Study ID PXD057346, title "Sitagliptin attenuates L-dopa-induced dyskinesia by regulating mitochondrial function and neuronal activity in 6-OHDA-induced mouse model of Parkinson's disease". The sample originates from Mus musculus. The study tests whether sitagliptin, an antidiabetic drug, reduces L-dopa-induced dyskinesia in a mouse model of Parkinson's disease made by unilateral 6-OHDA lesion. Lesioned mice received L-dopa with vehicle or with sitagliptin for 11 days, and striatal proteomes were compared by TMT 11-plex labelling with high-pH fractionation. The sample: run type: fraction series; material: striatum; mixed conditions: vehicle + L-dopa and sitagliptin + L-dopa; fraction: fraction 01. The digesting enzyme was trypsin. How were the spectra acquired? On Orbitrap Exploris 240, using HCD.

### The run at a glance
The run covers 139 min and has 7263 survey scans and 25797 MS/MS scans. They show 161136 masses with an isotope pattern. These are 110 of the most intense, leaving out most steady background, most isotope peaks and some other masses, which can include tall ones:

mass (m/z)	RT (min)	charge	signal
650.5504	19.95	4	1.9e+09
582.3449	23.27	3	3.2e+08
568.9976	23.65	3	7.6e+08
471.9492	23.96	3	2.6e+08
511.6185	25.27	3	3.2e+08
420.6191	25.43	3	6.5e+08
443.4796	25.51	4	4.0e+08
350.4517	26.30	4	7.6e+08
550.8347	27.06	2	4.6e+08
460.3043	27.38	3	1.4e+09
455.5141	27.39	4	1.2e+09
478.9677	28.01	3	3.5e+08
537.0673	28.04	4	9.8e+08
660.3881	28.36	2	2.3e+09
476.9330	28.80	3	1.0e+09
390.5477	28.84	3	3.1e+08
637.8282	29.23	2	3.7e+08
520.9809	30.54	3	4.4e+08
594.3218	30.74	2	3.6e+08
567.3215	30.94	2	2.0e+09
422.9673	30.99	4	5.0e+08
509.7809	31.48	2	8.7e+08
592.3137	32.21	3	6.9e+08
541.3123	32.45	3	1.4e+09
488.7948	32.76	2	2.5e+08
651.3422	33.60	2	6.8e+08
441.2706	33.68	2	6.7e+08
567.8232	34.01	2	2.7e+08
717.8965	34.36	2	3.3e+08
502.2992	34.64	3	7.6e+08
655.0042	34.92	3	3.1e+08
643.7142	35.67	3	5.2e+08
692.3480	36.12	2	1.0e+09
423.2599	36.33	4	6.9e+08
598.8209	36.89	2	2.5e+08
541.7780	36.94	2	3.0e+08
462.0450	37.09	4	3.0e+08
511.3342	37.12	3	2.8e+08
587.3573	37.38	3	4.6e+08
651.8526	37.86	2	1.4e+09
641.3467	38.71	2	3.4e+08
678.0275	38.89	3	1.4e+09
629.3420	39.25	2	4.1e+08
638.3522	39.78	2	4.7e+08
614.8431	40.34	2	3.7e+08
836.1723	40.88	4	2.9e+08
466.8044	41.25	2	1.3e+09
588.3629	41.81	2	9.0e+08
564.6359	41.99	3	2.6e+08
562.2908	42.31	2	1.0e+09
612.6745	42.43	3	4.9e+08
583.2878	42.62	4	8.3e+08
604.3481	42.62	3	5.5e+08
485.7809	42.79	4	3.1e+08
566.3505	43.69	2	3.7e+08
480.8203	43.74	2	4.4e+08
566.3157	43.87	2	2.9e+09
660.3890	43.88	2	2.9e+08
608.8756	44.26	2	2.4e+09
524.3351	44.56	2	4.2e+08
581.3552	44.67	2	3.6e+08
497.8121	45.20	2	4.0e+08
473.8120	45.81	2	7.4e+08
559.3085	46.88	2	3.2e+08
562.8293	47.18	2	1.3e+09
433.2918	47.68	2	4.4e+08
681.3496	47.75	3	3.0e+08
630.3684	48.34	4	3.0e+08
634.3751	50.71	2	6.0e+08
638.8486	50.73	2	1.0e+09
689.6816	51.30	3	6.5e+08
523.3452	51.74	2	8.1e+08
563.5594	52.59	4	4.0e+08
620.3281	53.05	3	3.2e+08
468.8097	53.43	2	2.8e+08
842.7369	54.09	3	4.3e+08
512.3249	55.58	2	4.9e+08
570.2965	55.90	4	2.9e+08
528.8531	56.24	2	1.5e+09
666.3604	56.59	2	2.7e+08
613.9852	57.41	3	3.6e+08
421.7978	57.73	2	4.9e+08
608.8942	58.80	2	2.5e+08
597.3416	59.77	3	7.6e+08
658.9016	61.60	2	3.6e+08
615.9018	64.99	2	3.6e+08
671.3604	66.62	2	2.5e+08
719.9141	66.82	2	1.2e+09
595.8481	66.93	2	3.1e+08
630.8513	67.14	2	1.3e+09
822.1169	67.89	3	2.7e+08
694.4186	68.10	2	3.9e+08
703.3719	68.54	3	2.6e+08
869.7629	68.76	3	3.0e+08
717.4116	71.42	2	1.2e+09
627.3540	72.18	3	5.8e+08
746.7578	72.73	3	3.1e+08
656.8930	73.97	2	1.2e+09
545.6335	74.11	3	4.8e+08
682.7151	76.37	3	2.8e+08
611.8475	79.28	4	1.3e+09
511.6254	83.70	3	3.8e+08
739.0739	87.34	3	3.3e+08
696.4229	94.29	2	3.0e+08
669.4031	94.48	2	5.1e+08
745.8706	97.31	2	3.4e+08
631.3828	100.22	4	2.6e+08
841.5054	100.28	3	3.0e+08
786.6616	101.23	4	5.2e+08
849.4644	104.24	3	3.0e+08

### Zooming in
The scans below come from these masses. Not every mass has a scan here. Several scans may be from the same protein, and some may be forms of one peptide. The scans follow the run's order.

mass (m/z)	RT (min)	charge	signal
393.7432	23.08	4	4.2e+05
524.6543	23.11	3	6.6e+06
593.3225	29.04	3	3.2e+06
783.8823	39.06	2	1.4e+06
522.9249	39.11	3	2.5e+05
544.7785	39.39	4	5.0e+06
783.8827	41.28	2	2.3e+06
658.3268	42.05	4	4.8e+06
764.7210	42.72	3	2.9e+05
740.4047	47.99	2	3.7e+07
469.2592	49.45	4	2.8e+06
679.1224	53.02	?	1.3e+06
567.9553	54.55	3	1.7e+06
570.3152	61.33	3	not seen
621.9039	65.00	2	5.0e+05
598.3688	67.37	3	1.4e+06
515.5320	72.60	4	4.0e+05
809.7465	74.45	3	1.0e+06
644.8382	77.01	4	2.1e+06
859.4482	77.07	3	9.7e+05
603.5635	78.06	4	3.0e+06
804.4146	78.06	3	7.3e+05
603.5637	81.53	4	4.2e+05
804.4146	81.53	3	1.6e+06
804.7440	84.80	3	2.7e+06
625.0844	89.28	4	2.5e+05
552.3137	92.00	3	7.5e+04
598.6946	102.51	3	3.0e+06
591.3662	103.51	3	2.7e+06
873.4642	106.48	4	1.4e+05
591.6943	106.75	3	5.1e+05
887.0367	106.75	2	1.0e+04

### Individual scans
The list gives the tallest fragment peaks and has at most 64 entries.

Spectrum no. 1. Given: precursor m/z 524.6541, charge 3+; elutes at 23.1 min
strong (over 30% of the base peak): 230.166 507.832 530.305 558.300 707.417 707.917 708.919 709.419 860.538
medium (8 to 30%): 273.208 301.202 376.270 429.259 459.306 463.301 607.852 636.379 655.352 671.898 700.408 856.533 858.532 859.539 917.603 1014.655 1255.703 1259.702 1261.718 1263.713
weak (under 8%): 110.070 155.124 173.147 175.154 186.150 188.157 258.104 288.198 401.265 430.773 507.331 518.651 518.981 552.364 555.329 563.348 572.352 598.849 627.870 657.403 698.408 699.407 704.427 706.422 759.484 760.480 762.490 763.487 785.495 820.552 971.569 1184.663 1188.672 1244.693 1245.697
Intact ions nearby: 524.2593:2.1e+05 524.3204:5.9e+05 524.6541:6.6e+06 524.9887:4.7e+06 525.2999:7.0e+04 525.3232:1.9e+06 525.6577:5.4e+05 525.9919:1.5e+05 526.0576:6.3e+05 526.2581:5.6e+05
Assignment: [TMT6plex]-AQEPPK[TMT6plex]SK[TMT6plex] - 0.99
From: AP-2 complex subunit alpha-1 (Ap2a1, P17426) (or a close relative)
Fragment matches: {"230.166": "tag ion", "273.208": "a1", "301.202": "b1", "376.270": "y1", "401.265": "a2", "429.259": "b2", "459.306": "y4^2", "463.301": "y2", "507.832": "y5^2", "518.651": "precursor-18^3", "518.981": "precursor-17^3", "530.305": "a3", "552.364": "internal PPK[TMT6plex]", "555.329": "b6^2", "558.300": "b3", "563.348": "y6-18^2", "572.352": "y6^2", "598.849": "b7^2", "627.870": "y7-17^2", "636.379": "y7^2", "655.352": "b4", "820.552": "y3", "917.603": "y4", "1014.655": "y5"}

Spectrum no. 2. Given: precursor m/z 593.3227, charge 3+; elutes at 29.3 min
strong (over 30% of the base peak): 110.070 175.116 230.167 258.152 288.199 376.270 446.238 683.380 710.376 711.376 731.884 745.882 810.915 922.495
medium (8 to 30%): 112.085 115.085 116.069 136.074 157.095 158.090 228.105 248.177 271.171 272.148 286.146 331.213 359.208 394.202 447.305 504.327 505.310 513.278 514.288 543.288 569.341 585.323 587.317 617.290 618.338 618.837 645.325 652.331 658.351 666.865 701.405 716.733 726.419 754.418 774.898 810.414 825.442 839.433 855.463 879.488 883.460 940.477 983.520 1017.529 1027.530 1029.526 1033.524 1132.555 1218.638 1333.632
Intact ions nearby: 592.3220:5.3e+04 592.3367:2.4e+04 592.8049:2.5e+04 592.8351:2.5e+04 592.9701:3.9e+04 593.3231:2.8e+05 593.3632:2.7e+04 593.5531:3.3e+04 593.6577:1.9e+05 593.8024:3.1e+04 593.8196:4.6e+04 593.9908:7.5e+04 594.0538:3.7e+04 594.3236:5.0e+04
Assignment: [TMT6plex]-ESPPAQPTRAPELR - 0.99
From: Mitochondrial potassium channel ATP-binding subunit (Abcb8, Q9CXJ4)
Fragment matches: {"112.085": "imm(R-17)", "158.090": "y1-17", "175.116": "y1", "230.167": "tag ion", "258.152": "internal TR", "271.171": "y2-17", "288.199": "y2", "331.213": "a1", "359.208": "b1", "394.202": "internal PPAQ", "446.238": "b2", "514.288": "y4", "543.288": "b3", "585.323": "y5", "587.317": "precursor-18^3", "618.338": "y11^2", "618.837": "y11^2 iso1", "652.331": "internal PTRAPE", "658.351": "y12-17^2", "666.865": "y12^2", "683.380": "a5", "710.376": "y13^2", "711.376": "b5", "745.882": "b12^2", "825.442": "y7-17", "839.433": "b6", "922.495": "y8-17", "1218.638": "y11-17"}

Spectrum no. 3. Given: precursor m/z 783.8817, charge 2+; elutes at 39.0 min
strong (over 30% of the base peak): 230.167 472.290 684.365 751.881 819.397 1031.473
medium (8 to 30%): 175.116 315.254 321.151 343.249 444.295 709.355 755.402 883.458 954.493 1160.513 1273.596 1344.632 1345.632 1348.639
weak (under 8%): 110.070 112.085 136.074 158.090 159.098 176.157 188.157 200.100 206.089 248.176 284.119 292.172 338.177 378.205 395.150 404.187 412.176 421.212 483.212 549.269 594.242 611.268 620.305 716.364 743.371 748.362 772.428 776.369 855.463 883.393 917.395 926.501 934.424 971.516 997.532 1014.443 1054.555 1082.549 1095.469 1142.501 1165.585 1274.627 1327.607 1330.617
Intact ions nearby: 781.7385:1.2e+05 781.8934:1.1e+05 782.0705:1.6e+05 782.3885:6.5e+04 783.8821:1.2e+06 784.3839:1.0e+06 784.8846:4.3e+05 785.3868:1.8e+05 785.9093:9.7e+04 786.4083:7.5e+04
Assignment: [TMT6plex]-LEPN[Deamidated]AQAQM[Oxidation]YR - 0.95
From: AP-2 complex subunit alpha-1 (Ap2a1, P17426)
Fragment matches: {"112.085": "imm(R-17)", "136.074": "imm(Y)", "158.090": "y1-17", "175.116": "y1", "230.167": "tag ion", "284.119": "internal PN[Deamidated]A", "315.254": "a1", "321.151": "y2-17", "338.177": "y2", "343.249": "b1", "412.176": "internal PN[Deamidated]AQ", "421.212": "y3-64", "444.295": "a2", "472.290": "b2", "483.212": "internal PN[Deamidated]AQA", "549.269": "y4-64", "611.268": "internal PN[Deamidated]AQAQ", "620.305": "y5-64", "684.365": "b4", "748.362": "y6-64", "751.881": "precursor-64^2", "755.402": "b5", "819.397": "y7-64", "855.463": "a6", "883.393": "y7", "883.458": "b6", "926.501": "a7", "934.424": "y8-64", "954.493": "b7", "1031.473": "y9-64", "1054.555": "a8", "1082.549": "b8", "1095.469": "y9", "1160.513": "y10-64", "1165.585": "b9-64"}

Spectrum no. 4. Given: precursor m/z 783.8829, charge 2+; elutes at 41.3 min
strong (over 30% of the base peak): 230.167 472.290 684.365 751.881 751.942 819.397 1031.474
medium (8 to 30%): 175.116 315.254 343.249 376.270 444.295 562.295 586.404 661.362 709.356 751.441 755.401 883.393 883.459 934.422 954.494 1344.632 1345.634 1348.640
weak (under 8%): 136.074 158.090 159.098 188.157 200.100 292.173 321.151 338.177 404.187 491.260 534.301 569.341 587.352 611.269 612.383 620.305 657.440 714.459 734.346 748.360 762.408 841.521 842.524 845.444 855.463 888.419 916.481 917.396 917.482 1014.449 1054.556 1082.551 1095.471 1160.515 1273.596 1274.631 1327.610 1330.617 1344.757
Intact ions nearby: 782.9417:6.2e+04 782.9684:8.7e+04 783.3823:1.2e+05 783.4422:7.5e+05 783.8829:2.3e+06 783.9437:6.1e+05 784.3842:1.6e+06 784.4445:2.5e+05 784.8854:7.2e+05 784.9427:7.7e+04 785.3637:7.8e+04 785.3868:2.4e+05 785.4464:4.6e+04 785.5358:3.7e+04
Same precursor as scan 3, but 2 min later. The peaks in common include scan 3's b5, b6, b7, b8, y1, y2, y7 and y9.
Assignment: [TMT6plex]-LEPN[Deamidated]AQAQM[Oxidation]YR - 0.99
From: AP-2 complex subunit alpha-1 (Ap2a1, P17426)
Fragment matches: {"136.074": "imm(Y)", "158.090": "y1-17", "175.116": "y1", "230.167": "tag ion", "315.254": "a1", "321.151": "y2-17", "338.177": "y2", "343.249": "b1", "444.295": "a2", "472.290": "b2", "569.341": "b3", "611.269": "internal PN[Deamidated]AQAQ", "620.305": "y5-64", "684.365": "b4", "748.360": "y6-64", "751.881": "precursor-64^2", "755.401": "b5", "819.397": "y7-64", "855.463": "a6", "883.393": "y7", "883.459": "b6", "934.422": "y8-64", "954.494": "b7", "1031.474": "y9-64", "1054.556": "a8", "1082.551": "b8", "1095.471": "y9", "1160.515": "y10-64"}

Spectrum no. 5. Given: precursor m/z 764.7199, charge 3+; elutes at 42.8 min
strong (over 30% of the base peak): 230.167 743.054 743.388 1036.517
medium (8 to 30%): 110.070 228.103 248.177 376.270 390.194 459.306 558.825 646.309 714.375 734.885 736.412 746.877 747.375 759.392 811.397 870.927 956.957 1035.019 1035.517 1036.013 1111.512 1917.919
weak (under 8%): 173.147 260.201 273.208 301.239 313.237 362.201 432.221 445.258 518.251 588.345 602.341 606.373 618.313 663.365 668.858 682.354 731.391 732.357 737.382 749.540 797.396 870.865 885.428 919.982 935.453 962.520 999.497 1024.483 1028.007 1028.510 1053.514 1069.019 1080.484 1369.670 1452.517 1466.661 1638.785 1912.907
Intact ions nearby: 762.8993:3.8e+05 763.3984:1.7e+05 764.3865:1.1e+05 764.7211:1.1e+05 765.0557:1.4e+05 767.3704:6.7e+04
Assignment: [TMT6plex]-C[Carbamidomethyl]QQLK[TMT6plex]SC[Carbamidomethyl]EEFM[Oxidation]K[TMT6plex] selected as M+1 - 0.99
From: Calbindin (Calb1, P12658)
Fragment matches: {"230.167": "tag ion", "362.201": "a1", "376.270": "y1", "390.194": "b1", "459.306": "y2-64", "518.251": "b2", "558.825": "b5^2", "602.341": "b6^2", "606.373": "y3-64", "618.313": "a3", "646.309": "b3", "682.354": "b7^2", "743.054": "precursor-64^3", "743.388": "precursor-64^3 iso1", "746.877": "b8^2", "747.375": "b8^2 iso1", "759.392": "b4", "811.397": "b9^2", "1024.483": "y6-64", "1111.512": "y7-64"}

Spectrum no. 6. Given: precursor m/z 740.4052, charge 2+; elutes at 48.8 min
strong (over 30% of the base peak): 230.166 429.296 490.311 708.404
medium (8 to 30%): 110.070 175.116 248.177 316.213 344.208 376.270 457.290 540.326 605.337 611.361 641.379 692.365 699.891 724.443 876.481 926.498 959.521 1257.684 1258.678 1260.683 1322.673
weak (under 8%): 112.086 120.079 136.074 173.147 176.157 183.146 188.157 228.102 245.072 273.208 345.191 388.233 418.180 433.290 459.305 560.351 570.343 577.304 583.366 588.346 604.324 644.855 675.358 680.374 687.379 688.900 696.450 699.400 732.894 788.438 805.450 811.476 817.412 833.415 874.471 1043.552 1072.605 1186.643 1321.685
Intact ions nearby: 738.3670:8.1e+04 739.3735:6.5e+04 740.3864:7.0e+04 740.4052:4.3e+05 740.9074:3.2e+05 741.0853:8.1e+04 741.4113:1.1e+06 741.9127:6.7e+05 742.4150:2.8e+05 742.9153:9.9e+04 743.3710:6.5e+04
Assignment: [TMT6plex]-NIM[Oxidation]ALSDGGK[TMT6plex] - 0.99
From: Calbindin (Calb1, P12658)
Fragment matches: {"230.166": "tag ion", "316.213": "a1", "344.208": "b1", "376.270": "y1", "429.296": "a2", "433.290": "y2", "457.290": "b2", "490.311": "y3", "540.326": "b3-64", "604.324": "b3", "605.337": "y4", "611.361": "b4-64", "675.358": "b4", "692.365": "y5", "708.404": "precursor-64^2", "724.443": "b5-64", "788.438": "b5", "805.450": "y6", "811.476": "b6-64", "876.481": "y7", "926.498": "b7-64", "959.521": "y8-64", "1072.605": "y9-64"}

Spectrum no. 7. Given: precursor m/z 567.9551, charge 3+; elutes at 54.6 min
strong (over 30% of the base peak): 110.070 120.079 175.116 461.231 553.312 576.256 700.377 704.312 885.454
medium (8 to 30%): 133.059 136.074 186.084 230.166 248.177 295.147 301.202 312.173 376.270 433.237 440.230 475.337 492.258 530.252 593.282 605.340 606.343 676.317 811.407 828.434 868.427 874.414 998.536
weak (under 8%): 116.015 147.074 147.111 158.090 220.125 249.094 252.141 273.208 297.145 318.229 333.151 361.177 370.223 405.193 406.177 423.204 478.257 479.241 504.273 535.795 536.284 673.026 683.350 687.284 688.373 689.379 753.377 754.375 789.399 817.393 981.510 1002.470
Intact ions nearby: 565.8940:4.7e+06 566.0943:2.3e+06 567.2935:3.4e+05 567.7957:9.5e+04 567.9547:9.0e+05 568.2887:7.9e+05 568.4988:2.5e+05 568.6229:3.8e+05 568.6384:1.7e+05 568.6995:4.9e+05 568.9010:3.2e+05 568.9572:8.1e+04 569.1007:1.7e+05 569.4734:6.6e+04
Assignment: [TMT6plex]-AC[Carbamidomethyl]N[Deamidated]QLGQFLQHR - 0.99
From: AP-2 complex subunit alpha-1 (Ap2a1, P17426) (or a close relative)
Fragment matches: {"110.070": "imm(H)", "120.079": "imm(F)", "158.090": "y1-17", "175.116": "y1", "186.084": "internal GQ", "230.166": "tag ion", "273.208": "a1", "295.147": "y2-17", "301.202": "b1", "312.173": "y2", "333.151": "internal GQF", "423.204": "y3-17", "433.237": "a2", "440.230": "y3", "461.231": "b2", "536.284": "y4-17", "553.312": "y4", "576.256": "b3", "676.317": "a4", "683.350": "y5-17", "687.284": "b4-17", "700.377": "y5", "704.312": "b4", "789.399": "a5", "811.407": "y6-17", "817.393": "b5", "828.434": "y6", "868.427": "y7-17", "874.414": "b6", "885.454": "y7", "981.510": "y8-17", "998.536": "y8", "1002.470": "b7"}

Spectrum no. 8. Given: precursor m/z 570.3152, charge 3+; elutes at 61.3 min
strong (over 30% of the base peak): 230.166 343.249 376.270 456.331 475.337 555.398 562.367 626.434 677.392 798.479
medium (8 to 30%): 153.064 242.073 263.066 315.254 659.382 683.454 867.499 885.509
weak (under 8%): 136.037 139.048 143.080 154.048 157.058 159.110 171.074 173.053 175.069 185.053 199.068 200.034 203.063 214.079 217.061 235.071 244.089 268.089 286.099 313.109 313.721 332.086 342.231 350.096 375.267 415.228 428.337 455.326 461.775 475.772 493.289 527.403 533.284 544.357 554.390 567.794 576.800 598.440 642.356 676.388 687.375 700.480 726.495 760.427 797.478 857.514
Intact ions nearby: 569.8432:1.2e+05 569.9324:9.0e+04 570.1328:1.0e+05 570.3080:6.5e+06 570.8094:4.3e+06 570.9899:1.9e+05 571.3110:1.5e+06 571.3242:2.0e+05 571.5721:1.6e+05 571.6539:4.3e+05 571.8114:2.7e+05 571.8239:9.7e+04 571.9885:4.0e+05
Assignment: [TMT6plex]-ILVAGDSM[Oxidation]DSVK[TMT6plex] - 0.99
From: AP-2 complex subunit alpha-1 (Ap2a1, P17426)
Fragment matches: {"173.053": "internal GD", "175.069": "internal DS-28", "185.053": "internal DS-18", "203.063": "internal DS", "217.061": "internal SM[Oxidation]-18", "230.166": "tag ion", "235.071": "internal SM[Oxidation]", "244.089": "internal AGD", "263.066": "internal M[Oxidation]D", "315.254": "a1", "332.086": "internal DSM[Oxidation]-18", "343.249": "b1", "350.096": "internal DSM[Oxidation]", "376.270": "y1", "428.337": "a2", "456.331": "b2", "475.337": "y2", "527.403": "a3", "544.357": "y3-18", "555.398": "b3", "562.367": "y3", "598.440": "a4", "626.434": "b4", "659.382": "y4-18", "677.392": "y4", "683.454": "b5", "760.427": "y5-64", "798.479": "b6", "857.514": "a7", "867.499": "b7-18", "885.509": "b7"}

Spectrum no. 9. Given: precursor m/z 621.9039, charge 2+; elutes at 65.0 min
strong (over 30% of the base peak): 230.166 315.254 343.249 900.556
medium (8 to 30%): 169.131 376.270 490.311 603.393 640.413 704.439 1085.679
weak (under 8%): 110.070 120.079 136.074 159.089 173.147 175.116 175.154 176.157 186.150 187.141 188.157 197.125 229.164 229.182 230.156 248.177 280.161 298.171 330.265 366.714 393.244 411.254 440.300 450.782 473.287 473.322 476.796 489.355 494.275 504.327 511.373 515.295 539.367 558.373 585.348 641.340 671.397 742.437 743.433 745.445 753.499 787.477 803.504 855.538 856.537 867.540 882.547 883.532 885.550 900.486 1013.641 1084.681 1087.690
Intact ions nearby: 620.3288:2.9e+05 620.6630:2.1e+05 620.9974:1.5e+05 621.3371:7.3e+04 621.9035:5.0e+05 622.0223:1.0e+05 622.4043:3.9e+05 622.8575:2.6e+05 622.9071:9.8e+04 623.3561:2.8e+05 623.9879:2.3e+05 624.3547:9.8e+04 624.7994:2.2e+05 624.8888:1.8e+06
Assignment: [TMT6plex]-LPVTINK[TMT6plex] - 0.99
From: AP-2 complex subunit alpha-1 (Ap2a1, P17426)
Fragment matches: {"169.131": "internal PV-28", "197.125": "internal PV", "230.166": "tag ion", "280.161": "internal PVT-18", "298.171": "internal PVT", "315.254": "a1", "343.249": "b1", "376.270": "y1", "411.254": "internal PVTI", "440.300": "b2", "450.782": "y6^2", "473.287": "y2-17", "490.311": "y2", "511.373": "a3", "539.367": "b3", "603.393": "y3", "640.413": "b4", "704.439": "y4", "753.499": "b5", "803.504": "y5", "867.540": "b6", "882.547": "y6-18", "883.532": "y6-17", "900.556": "y6"}

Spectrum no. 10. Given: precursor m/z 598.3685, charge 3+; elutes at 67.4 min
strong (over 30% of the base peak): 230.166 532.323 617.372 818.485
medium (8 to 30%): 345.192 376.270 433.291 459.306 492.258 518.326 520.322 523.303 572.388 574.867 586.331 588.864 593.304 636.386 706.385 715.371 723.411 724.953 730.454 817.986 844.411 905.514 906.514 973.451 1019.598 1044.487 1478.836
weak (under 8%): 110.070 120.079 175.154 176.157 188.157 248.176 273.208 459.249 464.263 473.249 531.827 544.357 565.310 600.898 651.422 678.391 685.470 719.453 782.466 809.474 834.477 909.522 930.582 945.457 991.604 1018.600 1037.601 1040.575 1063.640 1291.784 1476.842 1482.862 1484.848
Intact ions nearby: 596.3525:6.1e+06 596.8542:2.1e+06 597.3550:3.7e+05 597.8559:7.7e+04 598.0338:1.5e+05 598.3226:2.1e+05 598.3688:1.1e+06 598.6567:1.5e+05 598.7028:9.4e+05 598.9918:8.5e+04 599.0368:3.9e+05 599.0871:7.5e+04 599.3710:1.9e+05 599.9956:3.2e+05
Assignment: [TMT6plex]-DFTLK[TMT6plex]LPSGK[TMT6plex] - 0.99
From: Mitochondrial potassium channel ATP-binding subunit (Abcb8, Q9CXJ4)
Fragment matches: {"120.079": "imm(F)", "230.166": "tag ion", "345.192": "b1", "376.270": "y1", "433.291": "y2", "464.263": "a2", "492.258": "b2", "520.322": "y3", "532.323": "b5^2", "544.357": "y6^2", "565.310": "a3", "572.388": "internal TLK[TMT6plex]", "588.864": "b6^2", "593.304": "b3", "600.898": "y7^2", "617.372": "y4", "651.422": "y8^2", "678.391": "a4", "685.470": "internal TLK[TMT6plex]L", "706.385": "b4", "719.453": "internal FTLK[TMT6plex]", "724.953": "y9^2", "730.454": "y5", "1063.640": "b5"}

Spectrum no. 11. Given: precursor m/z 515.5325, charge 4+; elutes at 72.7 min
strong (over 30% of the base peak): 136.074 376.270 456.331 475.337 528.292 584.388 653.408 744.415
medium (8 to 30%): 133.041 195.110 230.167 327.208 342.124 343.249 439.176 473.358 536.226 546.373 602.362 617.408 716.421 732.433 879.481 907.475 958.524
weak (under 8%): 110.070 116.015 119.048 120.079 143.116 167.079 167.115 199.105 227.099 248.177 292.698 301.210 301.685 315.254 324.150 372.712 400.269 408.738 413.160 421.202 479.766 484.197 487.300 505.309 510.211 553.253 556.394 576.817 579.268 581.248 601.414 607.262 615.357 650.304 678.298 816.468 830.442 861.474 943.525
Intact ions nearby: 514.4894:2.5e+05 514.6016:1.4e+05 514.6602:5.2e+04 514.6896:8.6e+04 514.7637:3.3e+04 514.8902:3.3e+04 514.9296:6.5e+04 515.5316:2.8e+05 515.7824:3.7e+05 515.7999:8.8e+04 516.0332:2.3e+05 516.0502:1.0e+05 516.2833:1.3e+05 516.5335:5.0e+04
Assignment: [TMT6plex]-LLQC[Carbamidomethyl]YPPPEDAAVK[TMT6plex] - 0.99
From: AP-2 complex subunit alpha-1 (Ap2a1, P17426)
Fragment matches: {"133.041": "imm(C(cam))", "136.074": "imm(Y)", "167.115": "internal PP-28", "195.110": "internal PP", "199.105": "internal PE-28", "227.099": "internal PE", "230.167": "tag ion", "315.254": "a1", "324.150": "internal PPE", "342.124": "internal PED", "343.249": "b1", "376.270": "y1", "413.160": "internal PEDA", "421.202": "internal PPPE", "439.176": "internal PPED", "456.331": "b2", "475.337": "y2", "479.766": "y7^2", "484.197": "internal PEDAA", "510.211": "internal PPEDA", "528.292": "y8^2", "536.226": "internal PPPED", "546.373": "y3", "556.394": "a3", "576.817": "y9^2", "581.248": "internal PPEDAA", "584.388": "b3", "607.262": "internal PPPEDA", "617.408": "y4", "716.421": "a4", "732.433": "y5", "744.415": "b4", "861.474": "y6", "879.481": "a5", "907.475": "b5", "958.524": "y7"}

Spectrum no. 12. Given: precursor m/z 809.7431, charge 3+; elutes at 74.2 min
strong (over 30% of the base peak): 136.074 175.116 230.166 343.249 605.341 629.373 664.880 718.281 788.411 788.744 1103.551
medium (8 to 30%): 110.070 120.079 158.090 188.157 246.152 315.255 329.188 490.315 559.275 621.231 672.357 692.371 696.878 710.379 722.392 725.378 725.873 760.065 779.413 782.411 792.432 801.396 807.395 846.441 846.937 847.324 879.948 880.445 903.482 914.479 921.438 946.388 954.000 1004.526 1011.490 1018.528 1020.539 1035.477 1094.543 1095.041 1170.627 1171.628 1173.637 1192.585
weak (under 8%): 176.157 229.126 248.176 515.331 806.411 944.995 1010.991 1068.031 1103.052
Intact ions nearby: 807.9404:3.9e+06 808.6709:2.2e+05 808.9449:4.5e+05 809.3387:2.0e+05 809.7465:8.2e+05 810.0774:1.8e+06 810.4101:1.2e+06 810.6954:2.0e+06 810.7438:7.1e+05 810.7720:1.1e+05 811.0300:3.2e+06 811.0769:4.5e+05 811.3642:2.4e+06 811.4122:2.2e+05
Assignment: [TMT6plex]-LFDSNNDGK[TMT6plex]LELTEM[Oxidation]AR - 0.99
From: Calbindin (Calb1, P12658)
Fragment matches: {"120.079": "imm(F)", "158.090": "y1-17", "175.116": "y1", "229.126": "y2-17", "230.166": "tag ion", "246.152": "y2", "315.255": "a1", "329.188": "y3-64", "343.249": "b1", "490.315": "b2", "559.275": "y5-64", "605.341": "b3", "664.880": "y10-64^2", "672.357": "y6-64", "692.371": "b4", "696.878": "y10^2", "725.378": "b9^2", "725.873": "b9^2 iso1", "788.411": "precursor-64^3", "788.744": "precursor-64^3 iso1", "801.396": "y7-64", "806.411": "b5", "846.441": "b11^2", "846.937": "b11^2 iso1", "914.479": "y8-64", "944.995": "b13-17^2", "1035.477": "b7"}

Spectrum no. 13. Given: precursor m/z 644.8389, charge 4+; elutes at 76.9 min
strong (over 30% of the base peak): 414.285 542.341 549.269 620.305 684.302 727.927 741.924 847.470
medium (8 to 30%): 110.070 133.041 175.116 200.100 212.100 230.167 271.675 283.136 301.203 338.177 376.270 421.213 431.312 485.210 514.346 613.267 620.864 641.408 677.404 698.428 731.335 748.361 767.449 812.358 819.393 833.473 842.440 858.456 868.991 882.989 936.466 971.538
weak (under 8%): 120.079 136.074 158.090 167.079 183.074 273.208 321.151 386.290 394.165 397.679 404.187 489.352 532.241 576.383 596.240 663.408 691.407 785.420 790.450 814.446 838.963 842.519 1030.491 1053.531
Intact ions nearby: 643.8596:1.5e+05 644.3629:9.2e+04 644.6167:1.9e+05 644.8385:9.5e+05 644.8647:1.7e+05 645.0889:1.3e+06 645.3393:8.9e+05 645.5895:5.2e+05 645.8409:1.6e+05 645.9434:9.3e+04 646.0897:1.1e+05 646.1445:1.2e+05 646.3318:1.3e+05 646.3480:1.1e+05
Assignment: [TMT6plex]-ALQVGC[Carbamidomethyl]LLRLEPNAQAQM[Oxidation]YR - 0.99
From: AP-2 complex subunit alpha-1 (Ap2a1, P17426)
Fragment matches: {"133.041": "imm(C(cam))", "136.074": "imm(Y)", "158.090": "y1-17", "175.116": "y1", "200.100": "internal AQ", "212.100": "internal PN", "230.167": "tag ion", "273.208": "a1", "283.136": "internal PNA", "301.203": "b1", "321.151": "y2-17", "338.177": "y2", "386.290": "a2", "414.285": "b2", "421.213": "y3-64", "485.210": "y3", "514.346": "a3", "542.341": "b3", "549.269": "y4-64", "596.240": "y4-17", "613.267": "y4", "620.305": "y5-64", "620.864": "b9^2", "641.408": "b4", "677.404": "b10^2", "684.302": "y5", "698.428": "b5", "741.924": "b11^2", "748.361": "y6-64", "790.450": "b12^2", "812.358": "y6", "819.393": "y7-64", "838.963": "b13-17^2", "847.470": "b13^2", "858.456": "b6", "882.989": "b14^2", "971.538": "b7", "1030.491": "y9-64"}

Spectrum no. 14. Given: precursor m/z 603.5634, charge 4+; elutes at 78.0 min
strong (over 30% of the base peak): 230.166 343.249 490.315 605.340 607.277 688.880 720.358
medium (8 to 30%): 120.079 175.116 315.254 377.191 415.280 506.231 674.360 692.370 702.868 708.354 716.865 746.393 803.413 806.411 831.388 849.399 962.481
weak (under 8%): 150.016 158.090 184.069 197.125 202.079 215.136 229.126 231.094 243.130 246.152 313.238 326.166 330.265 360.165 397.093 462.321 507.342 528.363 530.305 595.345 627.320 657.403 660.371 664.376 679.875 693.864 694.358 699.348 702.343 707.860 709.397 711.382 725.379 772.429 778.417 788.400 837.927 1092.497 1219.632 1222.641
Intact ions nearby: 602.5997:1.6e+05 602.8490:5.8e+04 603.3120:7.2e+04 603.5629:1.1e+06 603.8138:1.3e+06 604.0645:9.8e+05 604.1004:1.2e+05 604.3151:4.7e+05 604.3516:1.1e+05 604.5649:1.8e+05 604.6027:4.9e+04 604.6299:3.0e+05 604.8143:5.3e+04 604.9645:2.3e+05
Against scan 12, the neutral mass is about 15.98 Da lighter. Shared peaks include scan 12's b1, b2, b3, b4, b5, b9^2, y1 and y2. Moved by the same mass, divided by the ion's charge: scan 12's y10^2 to 688.880.
Assignment: [TMT6plex]-LFDSNNDGK[TMT6plex]LELTEMAR - 0.99
From: Calbindin (Calb1, P12658)
Fragment matches: {"120.079": "imm(F)", "158.090": "y1-17", "175.116": "y1", "184.069": "internal SN-18", "197.125": "internal LT-18", "202.079": "internal SN", "215.136": "internal LT", "229.126": "y2-17", "230.166": "tag ion", "231.094": "internal TE", "243.130": "internal LE", "246.152": "y2", "315.254": "a1", "343.249": "b1", "360.165": "y3-17", "377.191": "y3", "415.280": "internal GK[TMT6plex]", "462.321": "a2", "490.315": "b2", "506.231": "y4", "528.363": "internal GK[TMT6plex]L", "530.305": "internal DGK[TMT6plex]", "605.340": "b3", "607.277": "y5", "657.403": "internal GK[TMT6plex]LE", "660.371": "y9^2", "664.376": "a4", "674.360": "b4-18", "679.875": "y10-18^2", "688.880": "y10^2", "692.370": "b4", "702.343": "y6-18", "716.865": "b9-17^2", "720.358": "y6", "725.379": "b9^2", "746.393": "y11^2", "778.417": "a5", "788.400": "b5-18", "803.413": "y12^2", "806.411": "b5", "831.388": "y7-18", "837.927": "b11-17^2", "849.399": "y7", "962.481": "y8", "1092.497": "b8"}

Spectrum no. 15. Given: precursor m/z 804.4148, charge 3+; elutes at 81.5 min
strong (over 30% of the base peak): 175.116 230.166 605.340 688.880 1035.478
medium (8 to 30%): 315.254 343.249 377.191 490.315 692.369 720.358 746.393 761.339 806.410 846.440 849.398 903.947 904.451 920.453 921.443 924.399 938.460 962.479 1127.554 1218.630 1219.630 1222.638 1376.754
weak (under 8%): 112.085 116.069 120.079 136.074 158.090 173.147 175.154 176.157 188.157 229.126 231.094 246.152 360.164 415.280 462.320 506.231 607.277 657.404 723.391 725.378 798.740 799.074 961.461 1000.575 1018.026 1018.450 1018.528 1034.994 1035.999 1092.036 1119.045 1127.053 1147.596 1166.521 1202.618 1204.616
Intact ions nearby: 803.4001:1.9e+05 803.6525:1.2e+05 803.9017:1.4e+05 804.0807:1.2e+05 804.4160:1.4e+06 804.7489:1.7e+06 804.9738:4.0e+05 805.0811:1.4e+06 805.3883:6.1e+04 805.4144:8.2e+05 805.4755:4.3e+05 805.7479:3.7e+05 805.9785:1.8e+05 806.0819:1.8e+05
The same neutral mass as scan 14, in a different charge state, but 3 min later. Recurring here: scan 14's y3, y4, y5, y6, y7, y8, y10^2 and y11^2.
Assignment: [TMT6plex]-LFDSNNDGK[TMT6plex]LELTEMAR - 0.99
From: Calbindin (Calb1, P12658)
Fragment matches: {"112.085": "imm(R-17)", "120.079": "imm(F)", "158.090": "y1-17", "175.116": "y1", "229.126": "y2-17", "230.166": "tag ion", "231.094": "internal TE", "246.152": "y2", "315.254": "a1", "343.249": "b1", "360.164": "y3-17", "377.191": "y3", "415.280": "internal GK[TMT6plex]", "462.320": "a2", "490.315": "b2", "506.231": "y4", "605.340": "b3", "607.277": "y5", "657.404": "internal GK[TMT6plex]LE", "688.880": "y10^2", "692.369": "b4", "720.358": "y6", "725.378": "b9^2", "746.393": "y11^2", "798.740": "precursor-17^3", "799.074": "precursor-17^3 iso1", "806.410": "b5", "846.440": "b11^2", "849.398": "y7", "903.947": "y14^2", "904.451": "y14^2 iso1", "920.453": "b6", "961.461": "y15^2", "962.479": "y8", "1018.026": "b14^2", "1018.450": "b7-17", "1018.528": "b14^2 iso1", "1034.994": "y16^2", "1035.478": "b7", "1376.754": "y10"}

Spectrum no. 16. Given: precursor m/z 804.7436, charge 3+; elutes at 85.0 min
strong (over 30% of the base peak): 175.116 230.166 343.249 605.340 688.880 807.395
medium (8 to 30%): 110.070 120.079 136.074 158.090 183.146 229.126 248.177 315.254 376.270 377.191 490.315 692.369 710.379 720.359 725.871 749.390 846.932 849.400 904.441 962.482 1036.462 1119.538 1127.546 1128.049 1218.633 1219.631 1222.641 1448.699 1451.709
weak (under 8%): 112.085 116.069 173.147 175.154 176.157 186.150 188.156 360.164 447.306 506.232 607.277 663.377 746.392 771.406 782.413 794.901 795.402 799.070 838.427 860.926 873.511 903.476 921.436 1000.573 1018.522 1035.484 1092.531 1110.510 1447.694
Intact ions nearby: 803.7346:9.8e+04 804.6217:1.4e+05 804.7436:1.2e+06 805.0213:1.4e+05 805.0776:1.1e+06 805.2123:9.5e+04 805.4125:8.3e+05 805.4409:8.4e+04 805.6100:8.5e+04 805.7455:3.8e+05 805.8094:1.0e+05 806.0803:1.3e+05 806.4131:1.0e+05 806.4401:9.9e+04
Against scan 14, this peptide measures about 0.98 Da heavier. The peaks in common include that scan's y3, y4, y5, y6, y7, y8, y10^2 and y11^2. Moved by the same mass, divided by the ion's charge: that scan's b5 to 807.395, b9^2 to 725.871.
Assignment: [TMT6plex]-LFDSN[Deamidated]NDGK[TMT6plex]LELTEMAR - 0.90 or [TMT6plex]-LFDSNN[Deamidated]DGK[TMT6plex]LELTEMAR - 0.05
The peaks do not settle the modification site.
From: Calbindin (Calb1, P12658)
Fragment matches for the first candidate: {"112.085": "imm(R-17)", "120.079": "imm(F)", "158.090": "y1-17", "175.116": "y1", "229.126": "y2-17", "230.166": "tag ion", "315.254": "a1", "343.249": "b1", "360.164": "y3-17", "377.191": "y3", "490.315": "b2", "506.232": "y4", "605.340": "b3", "607.277": "y5", "688.880": "y10^2", "692.369": "b4", "720.359": "y6", "725.871": "b9^2", "746.392": "y11^2", "782.413": "b10^2", "794.901": "y12-17^2", "795.402": "y12-17^2 iso1", "799.070": "precursor-17^3", "807.395": "b5", "846.932": "b11^2", "849.400": "y7", "860.926": "y13^2", "903.476": "b12^2", "904.441": "y14^2", "921.436": "b6", "962.482": "y8", "1018.522": "b14^2", "1035.484": "y16^2", "1036.462": "b7"}

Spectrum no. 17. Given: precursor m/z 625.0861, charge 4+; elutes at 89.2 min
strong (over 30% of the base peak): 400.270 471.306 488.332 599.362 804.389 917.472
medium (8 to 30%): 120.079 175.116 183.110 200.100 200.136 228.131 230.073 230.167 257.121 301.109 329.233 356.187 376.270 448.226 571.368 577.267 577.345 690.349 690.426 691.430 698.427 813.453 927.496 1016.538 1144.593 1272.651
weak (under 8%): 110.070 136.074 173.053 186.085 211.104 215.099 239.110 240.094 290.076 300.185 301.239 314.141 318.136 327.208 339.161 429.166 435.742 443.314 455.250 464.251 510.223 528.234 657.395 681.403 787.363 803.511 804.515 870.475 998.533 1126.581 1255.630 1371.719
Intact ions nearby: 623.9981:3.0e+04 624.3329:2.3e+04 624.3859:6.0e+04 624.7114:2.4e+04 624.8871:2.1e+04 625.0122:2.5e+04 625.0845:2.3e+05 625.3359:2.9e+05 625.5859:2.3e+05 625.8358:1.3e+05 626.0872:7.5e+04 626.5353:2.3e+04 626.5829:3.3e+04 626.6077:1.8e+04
Assignment: [TMT6plex]-VAAQVDGGAQVQQVLNIEC[Carbamidomethyl]LR - 0.90
From: AP-2 complex subunit alpha-1 (Ap2a1, P17426)
Fragment matches: {"173.053": "internal DG", "175.116": "y1", "186.085": "internal GGA", "200.100": "internal AQ", "200.136": "internal QV-28", "215.099": "internal VD", "228.131": "internal QV", "230.073": "internal DGG", "230.167": "tag ion", "257.121": "internal QQ", "290.076": "internal EC[Carbamidomethyl]", "301.109": "internal DGGA", "301.239": "a1", "314.141": "internal GGAQ", "329.233": "b1", "356.187": "internal QVQ", "400.270": "b2", "443.314": "a3", "448.226": "y3", "471.306": "b3", "571.368": "a4", "577.267": "y4", "599.362": "b4", "681.403": "b5-17", "690.349": "y5", "698.427": "b5", "787.363": "y6-17", "804.389": "y6", "813.453": "b6", "870.475": "b7", "917.472": "y7", "927.496": "b8", "998.533": "b9", "1016.538": "y8", "1126.581": "y9-18", "1144.593": "y9", "1255.630": "y10-17", "1272.651": "y10", "1371.719": "y11"}

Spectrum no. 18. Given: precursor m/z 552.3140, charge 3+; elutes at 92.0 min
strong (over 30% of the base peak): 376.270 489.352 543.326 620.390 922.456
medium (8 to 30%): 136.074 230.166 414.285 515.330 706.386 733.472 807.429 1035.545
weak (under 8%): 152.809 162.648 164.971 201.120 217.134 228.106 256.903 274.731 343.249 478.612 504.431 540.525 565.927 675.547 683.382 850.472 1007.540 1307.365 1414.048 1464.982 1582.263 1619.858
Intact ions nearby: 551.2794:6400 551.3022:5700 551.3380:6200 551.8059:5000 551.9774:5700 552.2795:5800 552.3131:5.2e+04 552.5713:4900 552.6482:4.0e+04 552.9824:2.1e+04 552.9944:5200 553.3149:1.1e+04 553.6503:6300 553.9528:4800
Assignment: [TMT6plex]-LAEYTDLMLK[TMT6plex] - 0.99
From: Calbindin (Calb1, P12658)
Fragment matches: {"136.074": "imm(Y)", "230.166": "tag ion", "343.249": "b1", "376.270": "y1", "414.285": "b2", "489.352": "y2", "515.330": "a3", "543.326": "b3", "620.390": "y3", "706.386": "b4", "733.472": "y4", "807.429": "b5", "922.456": "b6", "1007.540": "a7", "1035.545": "b7"}

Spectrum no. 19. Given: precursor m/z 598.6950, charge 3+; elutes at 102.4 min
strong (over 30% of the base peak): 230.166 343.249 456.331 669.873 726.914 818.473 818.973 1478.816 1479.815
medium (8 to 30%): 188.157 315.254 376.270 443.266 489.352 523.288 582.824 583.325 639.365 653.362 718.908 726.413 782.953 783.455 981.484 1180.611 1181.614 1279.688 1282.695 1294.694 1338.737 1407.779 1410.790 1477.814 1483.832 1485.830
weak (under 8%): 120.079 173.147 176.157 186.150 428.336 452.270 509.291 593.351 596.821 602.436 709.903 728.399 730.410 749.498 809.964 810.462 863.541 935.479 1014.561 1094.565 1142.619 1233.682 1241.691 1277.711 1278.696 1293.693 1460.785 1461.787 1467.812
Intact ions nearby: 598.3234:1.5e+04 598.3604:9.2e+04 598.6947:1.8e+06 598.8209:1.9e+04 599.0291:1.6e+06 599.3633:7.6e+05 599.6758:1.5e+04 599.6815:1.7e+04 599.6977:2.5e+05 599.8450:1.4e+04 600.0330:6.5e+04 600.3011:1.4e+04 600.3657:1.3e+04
Assignment: [TMT6plex]-LLPVQENFLLK[TMT6plex] plus a sodium ion in place of a proton (+21.982 Da), site not determined - 0.90
From: Calbindin (Calb1, P12658) (or a close relative)
Fragment matches: {"120.079": "imm(F)", "230.166": "tag ion", "315.254": "a1", "343.249": "b1", "376.270": "y1", "428.336": "a2", "456.331": "b2", "489.352": "y2", "602.436": "y3", "669.873": "y9^2", "726.413": "y10^2", "726.914": "y10^2 iso1", "749.498": "y4", "863.541": "y5", "1014.561": "y6", "1142.619": "y7", "1241.691": "y8", "1338.737": "y9"}

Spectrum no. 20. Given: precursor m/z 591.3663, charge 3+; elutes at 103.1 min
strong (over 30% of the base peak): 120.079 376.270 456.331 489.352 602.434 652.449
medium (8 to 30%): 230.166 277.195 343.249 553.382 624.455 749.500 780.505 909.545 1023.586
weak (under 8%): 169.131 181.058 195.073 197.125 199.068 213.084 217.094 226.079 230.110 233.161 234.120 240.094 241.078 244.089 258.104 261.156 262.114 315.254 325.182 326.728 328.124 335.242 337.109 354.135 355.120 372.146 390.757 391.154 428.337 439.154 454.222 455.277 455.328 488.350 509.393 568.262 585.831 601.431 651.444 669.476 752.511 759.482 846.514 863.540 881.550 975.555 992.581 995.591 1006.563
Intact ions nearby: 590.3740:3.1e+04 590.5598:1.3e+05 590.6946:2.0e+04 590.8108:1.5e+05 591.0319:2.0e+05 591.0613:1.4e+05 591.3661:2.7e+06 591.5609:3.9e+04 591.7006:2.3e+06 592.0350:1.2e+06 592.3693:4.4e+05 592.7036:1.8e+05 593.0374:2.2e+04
Against scan 19, the neutral mass is about 21.99 Da lighter. The peaks in common include scan 19's b1, b2, y1, y2, y3, y4 and y5. Shifted by that mass: scan 19's y6 to 992.581.
Assignment: [TMT6plex]-LLPVQENFLLK[TMT6plex] - 0.99
From: Calbindin (Calb1, P12658) (or a close relative)
Fragment matches: {"120.079": "imm(F)", "169.131": "internal PV-28", "197.125": "internal PV", "226.079": "internal EN-18", "230.110": "internal QE-28", "230.166": "tag ion", "233.161": "internal FL-28", "234.120": "internal NF-28", "240.094": "internal QE-18", "244.089": "internal EN", "258.104": "internal QE", "261.156": "internal FL", "262.114": "internal NF", "315.254": "a1", "325.182": "internal PVQ", "343.249": "b1", "354.135": "internal QEN-18", "372.146": "internal QEN", "376.270": "y1", "391.154": "internal ENF", "428.337": "a2", "454.222": "internal PVQE", "456.331": "b2", "489.352": "y2", "553.382": "b3", "568.262": "internal PVQEN", "602.434": "y3", "624.455": "a4", "652.449": "b4", "749.500": "y4", "752.511": "a5", "780.505": "b5", "846.514": "y5-17", "863.540": "y5", "881.550": "a6", "909.545": "b6", "975.555": "y6-17", "992.581": "y6", "995.591": "a7", "1006.563": "b7-17", "1023.586": "b7"}

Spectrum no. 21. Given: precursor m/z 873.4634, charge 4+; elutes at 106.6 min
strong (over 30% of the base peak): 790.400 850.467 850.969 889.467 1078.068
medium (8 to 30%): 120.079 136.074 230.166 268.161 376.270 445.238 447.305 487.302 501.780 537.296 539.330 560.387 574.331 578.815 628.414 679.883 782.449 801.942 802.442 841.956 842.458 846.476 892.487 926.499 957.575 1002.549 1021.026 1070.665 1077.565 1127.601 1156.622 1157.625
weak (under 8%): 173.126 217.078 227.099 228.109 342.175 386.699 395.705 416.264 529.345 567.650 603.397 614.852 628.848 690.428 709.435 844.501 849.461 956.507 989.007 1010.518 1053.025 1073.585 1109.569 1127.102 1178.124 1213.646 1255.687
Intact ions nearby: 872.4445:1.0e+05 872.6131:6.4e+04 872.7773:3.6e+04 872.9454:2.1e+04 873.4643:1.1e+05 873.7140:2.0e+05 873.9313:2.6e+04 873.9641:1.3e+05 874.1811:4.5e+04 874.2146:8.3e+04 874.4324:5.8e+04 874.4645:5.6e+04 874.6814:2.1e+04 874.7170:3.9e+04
Assignment: [TMT6plex]-SVASTDVLATVLEEM[Oxidation]PPFPERESSILAK[TMT6plex] - 0.99
From: AP-2 complex subunit alpha-1 (Ap2a1, P17426)
Fragment matches: {"120.079": "imm(F)", "217.078": "internal TD", "227.099": "internal PE", "230.166": "tag ion", "342.175": "internal PPF", "376.270": "y1", "416.264": "b2", "447.305": "y2", "487.302": "b3", "560.387": "y3", "574.331": "b4", "679.883": "y10^2", "790.400": "b6", "801.942": "y12^2", "802.442": "y12^2 iso1", "841.956": "y13-17^2", "842.458": "y13-17^2 iso1", "850.467": "y13^2", "850.969": "y13^2 iso1", "889.467": "b7", "1002.549": "b8", "1021.026": "y16-64^2", "1053.025": "y16^2", "1073.585": "b9", "1077.565": "y17-64^2", "1078.068": "y17-64^2 iso1", "1109.569": "y17^2", "1156.622": "b10-18", "1157.625": "b10-18 iso1", "1255.687": "b11-18"}

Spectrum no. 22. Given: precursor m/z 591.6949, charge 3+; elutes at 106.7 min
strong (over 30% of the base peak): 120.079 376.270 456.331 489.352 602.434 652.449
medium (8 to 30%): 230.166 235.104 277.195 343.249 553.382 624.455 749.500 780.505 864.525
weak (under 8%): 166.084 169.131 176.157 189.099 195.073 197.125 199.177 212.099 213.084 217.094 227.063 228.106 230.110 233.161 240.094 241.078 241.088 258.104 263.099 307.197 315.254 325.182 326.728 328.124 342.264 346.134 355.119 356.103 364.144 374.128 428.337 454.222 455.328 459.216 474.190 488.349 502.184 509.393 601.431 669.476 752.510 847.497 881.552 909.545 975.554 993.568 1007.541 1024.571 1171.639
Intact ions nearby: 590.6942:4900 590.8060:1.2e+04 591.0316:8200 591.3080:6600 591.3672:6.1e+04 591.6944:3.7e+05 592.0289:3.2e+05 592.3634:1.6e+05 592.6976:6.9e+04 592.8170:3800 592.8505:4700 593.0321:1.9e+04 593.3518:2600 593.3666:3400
Relative to scan 20, the neutral mass is about 0.99 Da heavier. The peaks in common include scan 20's b3, b4, b5, b6, y1, y2, y3 and y4. Shifted by that mass: that scan's b7 to 1024.571, y5 to 864.525, y6 to 993.568.
Assignment: [TMT6plex]-LLPVQEN[Deamidated]FLLK[TMT6plex] - 0.99
From: Calbindin (Calb1, P12658) (or a close relative)
Fragment matches: {"120.079": "imm(F)", "169.131": "internal PV-28", "197.125": "internal PV", "230.110": "internal QE-28", "230.166": "tag ion", "235.104": "internal N[Deamidated]F-28", "240.094": "internal QE-18", "258.104": "internal QE", "263.099": "internal N[Deamidated]F", "315.254": "a1", "325.182": "internal PVQ", "343.249": "b1", "376.270": "y1", "428.337": "a2", "454.222": "internal PVQE", "456.331": "b2", "489.352": "y2", "553.382": "b3", "602.434": "y3", "624.455": "a4", "652.449": "b4", "749.500": "y4", "752.510": "a5", "780.505": "b5", "847.497": "y5-17", "864.525": "y5", "881.552": "a6", "909.545": "b6", "975.554": "y6-18", "993.568": "y6", "1007.541": "b7-17", "1024.571": "b7", "1171.639": "b8"}

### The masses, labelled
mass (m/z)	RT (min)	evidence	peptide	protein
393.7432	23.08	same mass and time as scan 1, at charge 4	[TMT6plex]-AQEPPK[TMT6plex]SK[TMT6plex]	Ap2a1 (or a close relative)
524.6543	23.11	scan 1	[TMT6plex]-AQEPPK[TMT6plex]SK[TMT6plex]	Ap2a1 (or a close relative)
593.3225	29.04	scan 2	[TMT6plex]-ESPPAQPTRAPELR	Abcb8
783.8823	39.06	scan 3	[TMT6plex]-LEPN[Deamidated]AQAQM[Oxidation]YR	Ap2a1
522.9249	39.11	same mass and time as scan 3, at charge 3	[TMT6plex]-LEPN[Deamidated]AQAQM[Oxidation]YR	Ap2a1
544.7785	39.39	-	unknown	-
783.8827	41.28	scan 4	[TMT6plex]-LEPN[Deamidated]AQAQM[Oxidation]YR	Ap2a1
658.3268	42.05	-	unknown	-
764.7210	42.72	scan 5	[TMT6plex]-C[Carbamidomethyl]QQLK[TMT6plex]SC[Carbamidomethyl]EEFM[Oxidation]K[TMT6plex] selected as M+1	Calb1
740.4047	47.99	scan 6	[TMT6plex]-NIM[Oxidation]ALSDGGK[TMT6plex]	Calb1
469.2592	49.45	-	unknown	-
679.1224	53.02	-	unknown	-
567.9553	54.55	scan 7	[TMT6plex]-AC[Carbamidomethyl]N[Deamidated]QLGQFLQHR	Ap2a1 (or a close relative)
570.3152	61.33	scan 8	[TMT6plex]-ILVAGDSM[Oxidation]DSVK[TMT6plex]	Ap2a1
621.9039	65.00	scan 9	[TMT6plex]-LPVTINK[TMT6plex]	Ap2a1
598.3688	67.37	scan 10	[TMT6plex]-DFTLK[TMT6plex]LPSGK[TMT6plex]	Abcb8
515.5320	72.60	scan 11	[TMT6plex]-LLQC[Carbamidomethyl]YPPPEDAAVK[TMT6plex]	Ap2a1
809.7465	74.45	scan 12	[TMT6plex]-LFDSNNDGK[TMT6plex]LELTEM[Oxidation]AR	Calb1
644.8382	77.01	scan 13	[TMT6plex]-ALQVGC[Carbamidomethyl]LLRLEPNAQAQM[Oxidation]YR	Ap2a1
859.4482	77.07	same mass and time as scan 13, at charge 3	[TMT6plex]-ALQVGC[Carbamidomethyl]LLRLEPNAQAQM[Oxidation]YR	Ap2a1
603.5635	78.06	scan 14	[TMT6plex]-LFDSNNDGK[TMT6plex]LELTEMAR	Calb1
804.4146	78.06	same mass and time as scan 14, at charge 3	[TMT6plex]-LFDSNNDGK[TMT6plex]LELTEMAR	Calb1
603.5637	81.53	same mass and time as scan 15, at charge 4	[TMT6plex]-LFDSNNDGK[TMT6plex]LELTEMAR	Calb1
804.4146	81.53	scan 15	[TMT6plex]-LFDSNNDGK[TMT6plex]LELTEMAR	Calb1
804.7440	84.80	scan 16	[TMT6plex]-LFDSN[Deamidated]NDGK[TMT6plex]LELTEMAR (site uncertain)	Calb1
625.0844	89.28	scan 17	[TMT6plex]-VAAQVDGGAQVQQVLNIEC[Carbamidomethyl]LR	Ap2a1
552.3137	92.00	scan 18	[TMT6plex]-LAEYTDLMLK[TMT6plex]	Calb1
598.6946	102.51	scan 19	[TMT6plex]-LLPVQENFLLK[TMT6plex] plus a sodium ion in place of a proton (+21.982 Da), site not determined	Calb1 (or a close relative)
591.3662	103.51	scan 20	[TMT6plex]-LLPVQENFLLK[TMT6plex]	Calb1 (or a close relative)
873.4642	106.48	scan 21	[TMT6plex]-SVASTDVLATVLEEM[Oxidation]PPFPERESSILAK[TMT6plex]	Ap2a1
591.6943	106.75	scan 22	[TMT6plex]-LLPVQEN[Deamidated]FLLK[TMT6plex]	Calb1 (or a close relative)
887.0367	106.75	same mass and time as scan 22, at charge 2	[TMT6plex]-LLPVQEN[Deamidated]FLLK[TMT6plex]	Calb1 (or a close relative)

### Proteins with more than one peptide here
- Scans 1, 3, 4, 7, 8, 9, 11, 13, 17 and 21: 9 peptides of AP-2 complex subunit alpha-1 (Ap2a1, P17426). These scans cover residues 154-165, 264-277, 291-298, 330-341, 588-615, 812-832, 857-863 and 936-955 of its 977 residues. 2 of the peptides could also come from a close relative.
- Scans 2 and 10: 2 peptides of Mitochondrial potassium channel ATP-binding subunit (Abcb8, Q9CXJ4). These scans cover residues 100-113 and 474-483 of its 717 residues.
- Scans 5, 6, 12, 14, 15, 16, 18, 19, 20 and 22: 5 peptides of Calbindin (Calb1, P12658). These scans cover residues 94-105, 143-180 and 237-246 of its 261 residues. 1 of the peptides could also come from a close relative.